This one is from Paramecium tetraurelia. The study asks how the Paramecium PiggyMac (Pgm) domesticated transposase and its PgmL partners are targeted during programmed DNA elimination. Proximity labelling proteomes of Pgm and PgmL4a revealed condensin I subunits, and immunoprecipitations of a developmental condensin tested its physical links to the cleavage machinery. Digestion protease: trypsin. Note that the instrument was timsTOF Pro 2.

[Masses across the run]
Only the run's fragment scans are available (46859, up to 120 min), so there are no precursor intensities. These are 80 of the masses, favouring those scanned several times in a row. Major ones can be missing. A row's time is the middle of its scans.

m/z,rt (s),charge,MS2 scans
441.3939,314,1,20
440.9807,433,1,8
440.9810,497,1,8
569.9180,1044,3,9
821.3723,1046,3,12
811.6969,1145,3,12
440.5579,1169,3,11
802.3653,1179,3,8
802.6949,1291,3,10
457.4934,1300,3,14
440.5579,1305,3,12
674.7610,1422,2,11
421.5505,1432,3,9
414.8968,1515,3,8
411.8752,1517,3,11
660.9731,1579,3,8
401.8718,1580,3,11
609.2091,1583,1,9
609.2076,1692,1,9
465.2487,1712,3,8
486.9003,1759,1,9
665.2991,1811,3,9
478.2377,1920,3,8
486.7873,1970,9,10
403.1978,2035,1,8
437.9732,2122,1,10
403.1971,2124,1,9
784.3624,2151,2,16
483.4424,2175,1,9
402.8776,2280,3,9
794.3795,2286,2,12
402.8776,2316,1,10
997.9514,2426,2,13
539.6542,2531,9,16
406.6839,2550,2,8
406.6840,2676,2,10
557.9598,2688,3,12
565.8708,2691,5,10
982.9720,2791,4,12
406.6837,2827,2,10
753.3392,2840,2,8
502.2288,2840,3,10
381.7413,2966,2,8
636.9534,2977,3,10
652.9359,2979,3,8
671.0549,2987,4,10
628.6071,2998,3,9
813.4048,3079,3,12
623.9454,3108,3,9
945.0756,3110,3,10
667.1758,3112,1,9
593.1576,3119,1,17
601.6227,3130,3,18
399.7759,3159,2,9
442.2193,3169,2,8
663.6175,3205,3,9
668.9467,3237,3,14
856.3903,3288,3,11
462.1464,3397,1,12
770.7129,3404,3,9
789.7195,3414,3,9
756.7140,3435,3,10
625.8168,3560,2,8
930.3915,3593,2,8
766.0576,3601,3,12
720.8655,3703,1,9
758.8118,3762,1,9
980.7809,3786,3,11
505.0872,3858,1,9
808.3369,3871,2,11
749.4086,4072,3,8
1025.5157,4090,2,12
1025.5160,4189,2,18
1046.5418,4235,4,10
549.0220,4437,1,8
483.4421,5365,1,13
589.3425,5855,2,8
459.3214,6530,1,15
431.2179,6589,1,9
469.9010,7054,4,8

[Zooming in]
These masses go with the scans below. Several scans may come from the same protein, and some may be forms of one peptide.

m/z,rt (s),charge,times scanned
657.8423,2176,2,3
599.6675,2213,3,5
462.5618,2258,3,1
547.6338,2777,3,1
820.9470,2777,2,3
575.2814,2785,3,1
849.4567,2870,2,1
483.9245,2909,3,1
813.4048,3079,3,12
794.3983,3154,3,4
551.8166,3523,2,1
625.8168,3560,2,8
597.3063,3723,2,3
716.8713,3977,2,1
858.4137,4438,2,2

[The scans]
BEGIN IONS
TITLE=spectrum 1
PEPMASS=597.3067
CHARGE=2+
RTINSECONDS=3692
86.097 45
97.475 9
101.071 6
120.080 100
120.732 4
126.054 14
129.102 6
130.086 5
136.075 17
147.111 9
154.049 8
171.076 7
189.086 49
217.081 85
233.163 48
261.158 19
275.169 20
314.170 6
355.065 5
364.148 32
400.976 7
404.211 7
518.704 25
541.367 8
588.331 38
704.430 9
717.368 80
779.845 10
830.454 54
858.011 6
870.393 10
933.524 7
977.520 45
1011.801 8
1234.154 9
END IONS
Best hit: SEFLEALEGAK (99%)
From: Uncharacterized protein (GSPATT00001876001, A0D718)
Ions assigned:
147.111	y1
275.169	y3
404.211	y4
588.331	y6
717.368	y7
830.454	y8
977.520	y9
217.081	b2
364.148	b3
129.102	y1-H2O
130.086	y1-NH3
189.086	a2
233.163	FL-CO internal
261.158	FL internal
314.170	LEA internal
86.097	L/I immonium
120.080	F immonium

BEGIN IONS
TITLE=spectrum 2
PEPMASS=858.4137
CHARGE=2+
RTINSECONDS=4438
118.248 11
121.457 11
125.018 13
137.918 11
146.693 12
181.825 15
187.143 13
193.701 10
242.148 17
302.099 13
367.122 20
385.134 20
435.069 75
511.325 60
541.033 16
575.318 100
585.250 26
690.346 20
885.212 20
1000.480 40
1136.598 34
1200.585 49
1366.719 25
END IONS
Best hit: EGDTISIFYDPM(ox)IAK (90%)
From: Uncharacterized protein (GSPATT00001876001, A0D718)
Ions assigned:
575.318	y5
690.346	y6
1000.480	y8
1200.585	y10
302.099	b3
511.325	y5-CH4SO
1136.598	y10-CH4SO
385.134	b4-H2O
585.250	b6-H2O

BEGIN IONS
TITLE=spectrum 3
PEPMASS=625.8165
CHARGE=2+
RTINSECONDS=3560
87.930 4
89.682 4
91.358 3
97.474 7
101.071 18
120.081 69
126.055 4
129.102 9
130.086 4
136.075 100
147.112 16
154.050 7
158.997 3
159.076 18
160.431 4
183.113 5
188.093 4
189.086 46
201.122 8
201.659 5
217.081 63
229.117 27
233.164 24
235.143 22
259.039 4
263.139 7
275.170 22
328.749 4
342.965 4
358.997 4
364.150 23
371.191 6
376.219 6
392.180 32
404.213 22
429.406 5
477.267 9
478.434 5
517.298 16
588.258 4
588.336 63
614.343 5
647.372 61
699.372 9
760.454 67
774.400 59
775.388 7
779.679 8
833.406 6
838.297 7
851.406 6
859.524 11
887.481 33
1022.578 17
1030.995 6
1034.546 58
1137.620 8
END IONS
Against scan 1, this peptide measures about 57.02 Da heavier. Shared peaks include scan 1's b2, b3, y1, y3, y4 and y6. Moved by the same mass: that scan's y7 to 774.400, y8 to 887.481, y9 to 1034.546.
Best hit: SEFLE(cam)ALEGAK (90%)
From: Uncharacterized protein (GSPATT00001876001, A0D718)
Ions assigned:
147.112	y1
275.170	y3
404.213	y4
517.298	y5
588.336	y6
774.400	y7
887.481	y8
1034.546	y9
217.081	b2
364.150	b3
129.102	y1-H2O
130.086	y1-NH3
201.122	y2-NH3
189.086	a2
371.191	LE(cam)A internal
120.081	F immonium

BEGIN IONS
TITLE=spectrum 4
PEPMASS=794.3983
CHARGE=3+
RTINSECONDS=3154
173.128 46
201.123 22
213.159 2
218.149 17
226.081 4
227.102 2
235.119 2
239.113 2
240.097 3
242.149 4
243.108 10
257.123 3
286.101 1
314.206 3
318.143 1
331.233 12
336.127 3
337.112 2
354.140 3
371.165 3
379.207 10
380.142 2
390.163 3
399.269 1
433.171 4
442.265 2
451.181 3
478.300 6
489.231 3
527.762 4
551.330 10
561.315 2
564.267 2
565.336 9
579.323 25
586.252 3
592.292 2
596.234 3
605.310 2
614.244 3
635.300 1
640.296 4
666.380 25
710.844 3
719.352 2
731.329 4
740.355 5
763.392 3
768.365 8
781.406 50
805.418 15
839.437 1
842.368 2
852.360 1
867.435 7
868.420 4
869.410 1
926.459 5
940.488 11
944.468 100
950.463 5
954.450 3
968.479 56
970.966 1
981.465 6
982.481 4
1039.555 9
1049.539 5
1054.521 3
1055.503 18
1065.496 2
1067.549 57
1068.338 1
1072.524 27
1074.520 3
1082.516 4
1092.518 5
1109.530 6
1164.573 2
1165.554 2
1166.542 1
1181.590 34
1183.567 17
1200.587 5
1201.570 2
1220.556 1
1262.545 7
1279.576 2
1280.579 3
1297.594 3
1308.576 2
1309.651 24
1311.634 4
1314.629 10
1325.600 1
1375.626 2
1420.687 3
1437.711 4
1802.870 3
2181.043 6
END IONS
Best hit: TVLQHPEYVNQQYDTSFIAK (99%)
From: Uncharacterized protein (GSPATT00001876001, A0D718)
Ions assigned:
218.149	y2
331.233	y3
478.300	y4
565.336	y5
666.380	y6
781.406	y7
944.468	y8
1072.524	y9
1200.587	y10
1314.629	y11
2181.043	y18
201.123	b2
314.206	b3
442.265	b4
579.323	b5
805.418	b7
968.479	b8
1067.549	b9
1181.590	b10
1309.651	b11
1437.711	b12
719.352	b12 2+
1082.516	b18 2+
763.392	y7-H2O
926.459	y8-H2O
1054.521	y9-H2O
1055.503	y9-NH3
527.762	y9-H2O 2+
1183.567	y10-NH3
1297.594	y11-NH3
561.315	b5-H2O
950.463	b8-H2O
1049.539	b9-H2O
1164.573	b10-NH3
1420.687	b12-NH3
710.844	b12-NH3 2+
1109.530	b19-NH3 2+
173.128	a2
551.330	a5
940.488	a8
1039.555	a9
213.159	VL internal
227.102	PE internal
235.119	HP internal
242.149	LQ internal
243.108	NQ internal
257.123	QQ internal
371.165	NQQ internal
379.207	LQH internal
380.142	YDT internal
390.163	PEY internal
451.181	DTSF internal
489.231	PEYV internal
731.329	PEYVNQ internal

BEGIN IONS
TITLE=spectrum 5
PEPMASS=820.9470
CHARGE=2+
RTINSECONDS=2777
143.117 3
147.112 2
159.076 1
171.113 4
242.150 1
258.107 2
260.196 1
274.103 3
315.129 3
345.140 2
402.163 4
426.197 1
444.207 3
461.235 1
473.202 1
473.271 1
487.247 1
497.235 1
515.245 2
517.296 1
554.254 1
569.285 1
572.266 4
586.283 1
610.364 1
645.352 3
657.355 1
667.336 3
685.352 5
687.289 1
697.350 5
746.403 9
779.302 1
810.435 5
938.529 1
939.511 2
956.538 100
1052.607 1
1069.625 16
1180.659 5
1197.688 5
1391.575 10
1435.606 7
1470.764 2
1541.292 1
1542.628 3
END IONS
Best hit: VASGEQLPLTQEQIK (99%)
From: Uncharacterized protein (GSPATT00001876001, A0D718)
Ions assigned:
147.112	y1
260.196	y2
517.296	y4
645.352	y5
746.403	y6
956.538	y8
1069.625	y9
1197.688	y10
1470.764	y13
171.113	b2
444.207	b5
572.266	b6
685.352	b7
938.529	y8-H2O
939.511	y8-NH3
1052.607	y9-NH3
1180.659	y10-NH3
426.197	b5-H2O
554.254	b6-H2O
667.336	b7-H2O
143.117	a2
657.355	a7
159.076	AS internal
242.150	QL internal
258.107	EQ internal
274.103	SGE internal
315.129	GEQ internal
345.140	ASGE internal
402.163	SGEQ internal
697.350	PLTQEQ internal

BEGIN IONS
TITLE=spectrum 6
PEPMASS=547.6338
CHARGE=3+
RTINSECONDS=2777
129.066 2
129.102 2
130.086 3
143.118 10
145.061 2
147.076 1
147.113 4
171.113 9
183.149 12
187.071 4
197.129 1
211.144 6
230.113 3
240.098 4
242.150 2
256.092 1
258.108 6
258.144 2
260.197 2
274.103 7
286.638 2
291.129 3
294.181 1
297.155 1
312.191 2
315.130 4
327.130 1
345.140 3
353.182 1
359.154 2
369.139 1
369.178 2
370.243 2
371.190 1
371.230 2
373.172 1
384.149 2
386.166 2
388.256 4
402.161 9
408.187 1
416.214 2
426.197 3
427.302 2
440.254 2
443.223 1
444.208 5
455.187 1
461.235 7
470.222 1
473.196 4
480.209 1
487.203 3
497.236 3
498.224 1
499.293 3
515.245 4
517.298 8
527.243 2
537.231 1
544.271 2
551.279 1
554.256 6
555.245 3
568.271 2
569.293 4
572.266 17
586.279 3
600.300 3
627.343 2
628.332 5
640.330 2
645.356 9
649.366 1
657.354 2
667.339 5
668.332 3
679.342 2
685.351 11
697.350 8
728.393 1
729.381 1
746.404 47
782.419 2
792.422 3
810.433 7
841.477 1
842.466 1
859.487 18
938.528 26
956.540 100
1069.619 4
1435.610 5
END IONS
The same neutral mass as scan 5, in a different charge state and at about the same time. The peaks in common include that scan's b7, y1, y2, y4, y5, y6, y8 and y9.
Best hit: VASGEQLPLTQEQIK (99%)
From: Uncharacterized protein (GSPATT00001876001, A0D718)
Ions assigned:
147.113	y1
260.197	y2
388.256	y3
517.298	y4
645.356	y5
746.404	y6
859.487	y7
956.540	y8
1069.619	y9
171.113	b2
258.144	b3
444.208	b5
572.266	b6
685.351	b7
129.102	y1-H2O
130.086	y1-NH3
370.243	y3-H2O
371.230	y3-NH3
627.343	y5-H2O
628.332	y5-NH3
728.393	y6-H2O
729.381	y6-NH3
841.477	y7-H2O
842.466	y7-NH3
938.528	y8-H2O
297.155	b4-H2O
426.197	b5-H2O
554.256	b6-H2O
555.245	b6-NH3
667.339	b7-H2O
143.118	a2
416.214	a5
544.271	a6
657.354	a7
145.061	SG internal
183.149	LP-CO internal
187.071	GE internal
211.144	LP internal
230.113	TQ internal
240.098	EQ-H2O internal
242.150	QL internal
256.092	SGE-H2O internal
258.108	EQ internal
274.103	SGE internal
294.181	PLT-H2O internal
312.191	PLT internal
315.130	GEQ internal
345.140	ASGE internal
353.182	EQL-H2O internal
359.154	TQE internal
371.190	EQL internal
386.166	QEQ internal
402.161	SGEQ internal
569.293	PLTQE internal
697.350	PLTQEQ internal

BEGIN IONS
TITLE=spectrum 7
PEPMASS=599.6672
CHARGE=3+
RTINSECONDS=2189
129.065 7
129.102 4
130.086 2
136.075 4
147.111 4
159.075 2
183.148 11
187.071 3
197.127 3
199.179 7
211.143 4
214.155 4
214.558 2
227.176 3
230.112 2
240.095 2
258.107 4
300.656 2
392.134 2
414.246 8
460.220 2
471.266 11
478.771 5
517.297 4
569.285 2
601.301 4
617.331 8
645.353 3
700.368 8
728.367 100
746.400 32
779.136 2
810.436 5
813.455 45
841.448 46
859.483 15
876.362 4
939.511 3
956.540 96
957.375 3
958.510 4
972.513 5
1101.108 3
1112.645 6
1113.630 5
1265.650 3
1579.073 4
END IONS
Compared with scan 6, this peptide measures about 156.10 Da heavier. The peaks in common include that scan's y1, y4, y5, y6, y7 and y8. Shifted by that mass: scan 6's b3 to 414.246 (b4 here), b6 to 728.367 (b7 here), b7 to 841.448 (b8 here).
Best hit: RVASGEQLPLTQEQIK (99%)
From: Uncharacterized protein (GSPATT00001876001, A0D718)
Ions assigned:
147.111	y1
517.297	y4
645.353	y5
746.400	y6
859.483	y7
956.540	y8
478.771	y8 2+
414.246	b4
471.266	b5
300.656	b6 2+
728.367	b7
841.448	b8
129.102	y1-H2O
130.086	y1-NH3
939.511	y8-NH3
700.368	a7
813.455	a8
159.075	AS internal
183.148	LP-CO internal
187.071	GE internal
211.143	LP internal
230.112	TQ internal
240.095	EQ-H2O internal
258.107	EQ internal

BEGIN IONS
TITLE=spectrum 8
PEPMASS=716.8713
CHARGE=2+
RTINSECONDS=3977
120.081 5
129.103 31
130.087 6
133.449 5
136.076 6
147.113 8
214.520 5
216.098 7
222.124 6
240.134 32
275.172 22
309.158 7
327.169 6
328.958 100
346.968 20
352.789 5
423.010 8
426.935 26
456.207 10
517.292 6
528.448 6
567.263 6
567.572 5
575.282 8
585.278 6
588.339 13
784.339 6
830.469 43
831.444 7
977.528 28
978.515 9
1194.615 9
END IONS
Relative to scan 3, this peptide measures about 182.11 Da heavier. The peaks in common include scan 3's y1, y3, y5 and y6.
Best hit: (pyro)-QKSEFLEALEGAK (99%)
From: Uncharacterized protein (GSPATT00001876001, A0D718)
Ions assigned:
147.113	y1
275.172	y3
517.292	y5
588.339	y6
830.469	y8
977.528	y9
240.134	b2
327.169	b3
456.207	b4
129.103	y1-H2O
130.087	y1-NH3
222.124	b2-H2O
309.158	b3-H2O
585.278	b5-H2O
120.081	F immonium

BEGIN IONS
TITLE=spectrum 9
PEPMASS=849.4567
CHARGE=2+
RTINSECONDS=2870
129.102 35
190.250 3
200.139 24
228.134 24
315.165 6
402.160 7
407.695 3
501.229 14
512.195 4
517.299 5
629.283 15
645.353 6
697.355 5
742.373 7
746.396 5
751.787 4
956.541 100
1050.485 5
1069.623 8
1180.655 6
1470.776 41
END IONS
Relative to scan 6, the neutral mass is about 57.02 Da heavier. Shared peaks include scan 6's y4, y5, y6, y8 and y9. Moved by the same mass: scan 6's b2 to 228.134, b3 to 315.165, b5 to 501.229, b6 to 629.283, b7 to 742.373.
Best hit: (cam)-VASGEQLPLTQEQIK (70%); or another sequence or form (30%)
From: Uncharacterized protein (GSPATT00001876001, A0D718), if the peptide is right
Ions assigned:
517.299	y4
645.353	y5
746.396	y6
956.541	y8
1069.623	y9
1470.776	y13
228.134	b2
315.165	b3
501.229	b5
629.283	b6
742.373	b7
1180.655	y10-NH3
129.102	a1
200.139	a2
402.160	SGEQ internal
697.355	PLTQEQ internal

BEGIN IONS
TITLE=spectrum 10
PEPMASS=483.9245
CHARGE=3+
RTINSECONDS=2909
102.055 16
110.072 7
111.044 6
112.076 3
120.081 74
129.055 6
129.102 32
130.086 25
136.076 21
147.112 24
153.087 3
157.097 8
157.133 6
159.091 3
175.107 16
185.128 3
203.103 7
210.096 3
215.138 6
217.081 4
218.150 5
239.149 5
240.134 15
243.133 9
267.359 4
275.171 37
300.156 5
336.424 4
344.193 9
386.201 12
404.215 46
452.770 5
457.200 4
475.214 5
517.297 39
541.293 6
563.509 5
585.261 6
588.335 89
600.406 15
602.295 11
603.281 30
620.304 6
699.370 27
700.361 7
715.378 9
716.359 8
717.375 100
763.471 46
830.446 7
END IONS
Compared with scan 8, this peptide measures about 17.02 Da heavier. The peaks in common include that scan's y1, y3, y5 and y6. Moved by the same mass: scan 8's b3 to 344.193.
Best hit: QKSEFLEALEGAK (99%)
From: Uncharacterized protein (GSPATT00001876001, A0D718)
Ions assigned:
147.112	y1
218.150	y2
275.171	y3
404.215	y4
517.297	y5
588.335	y6
717.375	y7
344.193	b3
620.304	b5
129.102	y1-H2O
130.086	y1-NH3
386.201	y4-H2O
699.370	y7-H2O
239.149	b2-H2O
240.134	b2-NH3
120.081	b2-H2O 2+
602.295	b5-H2O
603.281	b5-NH3
715.378	b6-H2O
716.359	b6-NH3
157.133	AL-CO internal
185.128	AL internal
215.138	LE-CO internal
217.081	SE internal
243.133	LE internal
300.156	LEG internal
102.055	E immonium

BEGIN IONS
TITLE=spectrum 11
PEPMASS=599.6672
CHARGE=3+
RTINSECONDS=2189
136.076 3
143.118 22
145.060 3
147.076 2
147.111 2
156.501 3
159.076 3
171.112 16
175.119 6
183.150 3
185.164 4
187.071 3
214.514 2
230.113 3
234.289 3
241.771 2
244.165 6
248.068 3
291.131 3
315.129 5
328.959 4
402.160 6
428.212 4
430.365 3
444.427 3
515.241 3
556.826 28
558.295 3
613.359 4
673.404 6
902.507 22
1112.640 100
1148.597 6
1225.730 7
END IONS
Compared with scan 6, the neutral mass is about 156.10 Da heavier. The peaks in common include scan 6's b2. Moved by the same mass: that scan's y4 to 673.404 (y5 here), y6 to 902.507 (y7 here), y8 to 1112.640 (y9 here), y9 to 1225.730 (y10 here).
Best hit: VASGEQLPLTQEQIKR (90%)
From: Uncharacterized protein (GSPATT00001876001, A0D718)
Ions assigned:
175.119	y1
673.404	y5
902.507	y7
1112.640	y9
556.826	y9 2+
1225.730	y10
613.359	y10 2+
171.112	b2
143.118	a2
145.060	SG internal
159.076	AS internal
187.071	GE internal
230.113	TQ internal
315.129	GEQ internal
402.160	SGEQ internal
428.212	GEQL internal

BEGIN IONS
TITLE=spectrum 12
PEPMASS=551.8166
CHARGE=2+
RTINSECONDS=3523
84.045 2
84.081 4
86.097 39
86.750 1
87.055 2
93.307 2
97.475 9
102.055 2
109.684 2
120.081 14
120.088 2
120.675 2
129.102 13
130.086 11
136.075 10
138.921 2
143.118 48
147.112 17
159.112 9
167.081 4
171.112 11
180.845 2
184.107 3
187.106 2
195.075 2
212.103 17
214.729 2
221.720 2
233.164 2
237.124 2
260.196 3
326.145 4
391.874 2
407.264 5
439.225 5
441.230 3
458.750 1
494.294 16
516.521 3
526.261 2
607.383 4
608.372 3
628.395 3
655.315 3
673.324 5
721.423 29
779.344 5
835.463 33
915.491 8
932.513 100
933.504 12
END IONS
Best hit: GLPNNISFLK (99%)
From: Uncharacterized protein (GSPATT00001876001, A0D718)
Ions assigned:
147.112	y1
260.196	y2
407.264	y3
494.294	y4
607.383	y5
721.423	y6
835.463	y7
932.513	y8
171.112	b2
129.102	y1-H2O
130.086	y1-NH3
915.491	y8-NH3
143.118	a2
184.107	PN-CO internal
212.103	PN internal
326.145	PNN internal
439.225	LPNN internal
526.261	PNNIS internal
673.324	PNNISF internal
84.081	K-NH3 immonium
86.097	L/I immonium
87.055	N immonium
120.081	F immonium

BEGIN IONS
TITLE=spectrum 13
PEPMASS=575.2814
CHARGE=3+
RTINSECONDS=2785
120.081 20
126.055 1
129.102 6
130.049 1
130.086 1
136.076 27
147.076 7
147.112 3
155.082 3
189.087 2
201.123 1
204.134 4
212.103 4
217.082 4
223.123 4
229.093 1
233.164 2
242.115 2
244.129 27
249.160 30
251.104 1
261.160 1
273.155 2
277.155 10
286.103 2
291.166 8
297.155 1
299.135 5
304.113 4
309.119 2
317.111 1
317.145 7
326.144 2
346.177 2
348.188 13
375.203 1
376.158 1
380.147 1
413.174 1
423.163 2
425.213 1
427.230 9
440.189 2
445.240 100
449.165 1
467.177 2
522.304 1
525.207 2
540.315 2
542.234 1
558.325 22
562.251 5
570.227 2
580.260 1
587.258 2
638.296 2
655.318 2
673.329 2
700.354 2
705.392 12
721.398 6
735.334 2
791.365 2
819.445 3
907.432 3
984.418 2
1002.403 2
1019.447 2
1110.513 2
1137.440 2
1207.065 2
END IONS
Best hit: IYSESPNNNFLPGSGK (99%)
From: Uncharacterized protein (GSPATT00001876001, A0D718)
Ions assigned:
147.112	y1
204.134	y2
291.166	y3
348.188	y4
445.240	y5
223.123	y5 2+
558.325	y6
705.392	y7
277.155	b2
580.260	b5
791.365	b7
1019.447	b9
129.102	y1-H2O
130.086	y1-NH3
273.155	y3-H2O
427.230	y5-H2O
540.315	y6-H2O
346.177	b3-H2O
562.251	b5-H2O
249.160	a2
155.082	PG internal
189.087	SE-CO internal
212.103	PN internal
217.082	SE internal
229.093	NN internal
233.164	FL-CO internal
242.115	PGS internal
251.104	YS internal
261.160	FL internal
286.103	SES-H2O internal
299.135	SPN internal
304.113	SES internal
326.144	PNN internal
375.203	NFL internal
376.158	NNF internal
380.147	YSE internal
440.189	PNNN internal
467.177	YSES internal
587.258	PNNNF internal
120.081	F immonium
136.076	Y immonium

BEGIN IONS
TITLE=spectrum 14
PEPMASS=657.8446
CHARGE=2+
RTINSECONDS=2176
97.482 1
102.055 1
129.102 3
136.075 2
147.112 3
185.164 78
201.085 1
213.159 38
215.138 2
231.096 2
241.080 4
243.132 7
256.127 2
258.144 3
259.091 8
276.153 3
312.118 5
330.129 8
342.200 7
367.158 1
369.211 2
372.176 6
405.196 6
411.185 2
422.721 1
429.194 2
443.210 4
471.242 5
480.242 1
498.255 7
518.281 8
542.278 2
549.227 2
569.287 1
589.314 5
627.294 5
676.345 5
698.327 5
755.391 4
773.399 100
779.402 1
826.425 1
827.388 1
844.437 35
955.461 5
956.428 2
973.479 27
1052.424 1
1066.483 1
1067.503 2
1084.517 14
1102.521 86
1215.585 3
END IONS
Best hit: VIEEAPSALEEK (99%)
From: Uncharacterized protein (GSPATT00001876001, A0D718)
Ions assigned:
147.112	y1
276.153	y2
405.196	y3
518.281	y4
589.314	y5
676.345	y6
773.399	y7
844.437	y8
422.721	y8 2+
973.479	y9
1102.521	y10
213.159	b2
342.200	b3
471.242	b4
542.278	b5
129.102	y1-H2O
258.144	y2-H2O
755.391	y7-H2O
826.425	y8-H2O
955.461	y9-H2O
1084.517	y10-H2O
185.164	a2
201.085	EA internal
215.138	IE-CO internal
231.096	EE-CO internal
241.080	EE-H2O internal
243.132	IE internal
256.127	APS internal
259.091	EE internal
312.118	EEA-H2O internal
330.129	EEA internal
369.211	PSAL internal
372.176	IEE internal
443.210	IEEA internal
498.255	PSALE internal
627.294	PSALEE internal
102.055	E immonium

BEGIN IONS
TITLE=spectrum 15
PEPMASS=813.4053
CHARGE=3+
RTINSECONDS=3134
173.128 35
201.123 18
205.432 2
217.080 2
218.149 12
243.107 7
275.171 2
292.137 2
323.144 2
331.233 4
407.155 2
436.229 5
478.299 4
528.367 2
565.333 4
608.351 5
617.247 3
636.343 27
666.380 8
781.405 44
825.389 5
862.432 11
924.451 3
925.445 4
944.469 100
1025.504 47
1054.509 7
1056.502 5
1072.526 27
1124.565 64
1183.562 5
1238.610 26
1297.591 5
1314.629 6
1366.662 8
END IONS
Against scan 4, this peptide measures about 57.02 Da heavier. Shared peaks include scan 4's y3, y4, y5, y6, y7, y8, y9 and y11. Shifted by that mass: that scan's b5 to 636.343, b7 to 862.432, b8 to 1025.504, b9 to 1124.565, b10 to 1238.610.
Best hit: TVLQH(cam)PEYVNQQYDTSFIAK (70%); or another sequence or form (30%)
From: Uncharacterized protein (GSPATT00001876001, A0D718), if the peptide is right
Ions assigned:
218.149	y2
331.233	y3
478.299	y4
565.333	y5
666.380	y6
781.405	y7
944.469	y8
1072.526	y9
1314.629	y11
201.123	b2
636.343	b5
862.432	b7
1025.504	b8
1124.565	b9
1238.610	b10
1366.662	b11
1183.562	y10-NH3
1297.591	y11-NH3
173.128	a2
608.351	a5
217.080	DT internal
243.107	NQ internal
292.137	H(cam)P internal
323.144	QH(cam) internal
407.155	QYD internal
436.229	LQH(cam) internal

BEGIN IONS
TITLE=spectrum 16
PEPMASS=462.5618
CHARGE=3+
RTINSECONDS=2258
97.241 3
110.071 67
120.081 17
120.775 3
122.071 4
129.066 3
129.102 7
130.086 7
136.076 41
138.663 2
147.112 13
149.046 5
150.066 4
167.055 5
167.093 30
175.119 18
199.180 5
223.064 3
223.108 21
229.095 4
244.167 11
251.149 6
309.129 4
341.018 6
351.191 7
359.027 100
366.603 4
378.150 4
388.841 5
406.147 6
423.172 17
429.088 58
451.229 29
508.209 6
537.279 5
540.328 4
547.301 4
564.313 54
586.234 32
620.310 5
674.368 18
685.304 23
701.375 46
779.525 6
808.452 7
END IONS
Best hit: H(cam)NNYVHLFER (45%); or (cam)-HNNYVHLFER (30%); or another sequence or form (25%)
From: Uncharacterized protein (GSPATT00001876001, A0D718), if the peptide is right
Ions assigned (best match):
175.119	y1
451.229	y3
564.313	y4
701.375	y5
351.191	y5 2+
309.129	b2
423.172	b3
586.234	b4
685.304	b5
406.147	b3-NH3
167.093	a1
229.095	NN internal
251.149	HL internal
110.071	H immonium
120.081	F immonium
136.076	Y immonium

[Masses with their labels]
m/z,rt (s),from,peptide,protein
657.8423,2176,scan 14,VIEEAPSALEEK,Uncharacterized protein (A0D718)
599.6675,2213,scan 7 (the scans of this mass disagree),RVASGEQLPLTQEQIK,Uncharacterized protein (A0D718)
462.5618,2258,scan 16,H(cam)NNYVHLFER (only a guess),"Uncharacterized protein (A0D718), if the peptide is right"
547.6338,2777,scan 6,VASGEQLPLTQEQIK,Uncharacterized protein (A0D718)
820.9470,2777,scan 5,VASGEQLPLTQEQIK,Uncharacterized protein (A0D718)
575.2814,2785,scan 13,IYSESPNNNFLPGSGK,Uncharacterized protein (A0D718)
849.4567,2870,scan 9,(cam)-VASGEQLPLTQEQIK (uncertain),"Uncharacterized protein (A0D718), if the peptide is right"
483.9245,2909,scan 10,QKSEFLEALEGAK,Uncharacterized protein (A0D718)
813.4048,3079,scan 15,TVLQH(cam)PEYVNQQYDTSFIAK (uncertain),"Uncharacterized protein (A0D718), if the peptide is right"
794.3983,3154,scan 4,TVLQHPEYVNQQYDTSFIAK,Uncharacterized protein (A0D718)
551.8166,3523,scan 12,GLPNNISFLK,Uncharacterized protein (A0D718)
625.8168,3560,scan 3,SEFLE(cam)ALEGAK,Uncharacterized protein (A0D718)
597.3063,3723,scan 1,SEFLEALEGAK,Uncharacterized protein (A0D718)
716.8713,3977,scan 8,(pyro)-QKSEFLEALEGAK,Uncharacterized protein (A0D718)
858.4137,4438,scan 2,EGDTISIFYDPM(ox)IAK,Uncharacterized protein (A0D718)

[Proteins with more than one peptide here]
- Scans 1, 2, 3, 4, 5, 6, 7, 8, 10, 11, 12, 13 and 14: 10 peptides of Uncharacterized protein (GSPATT00001876001, A0D718). These scans cover residues 175-187, 240-251, 316-332, 341-356, 377-391 and 417-446 of its 665 residues. Scans 9, 15 and 16 may belong here too.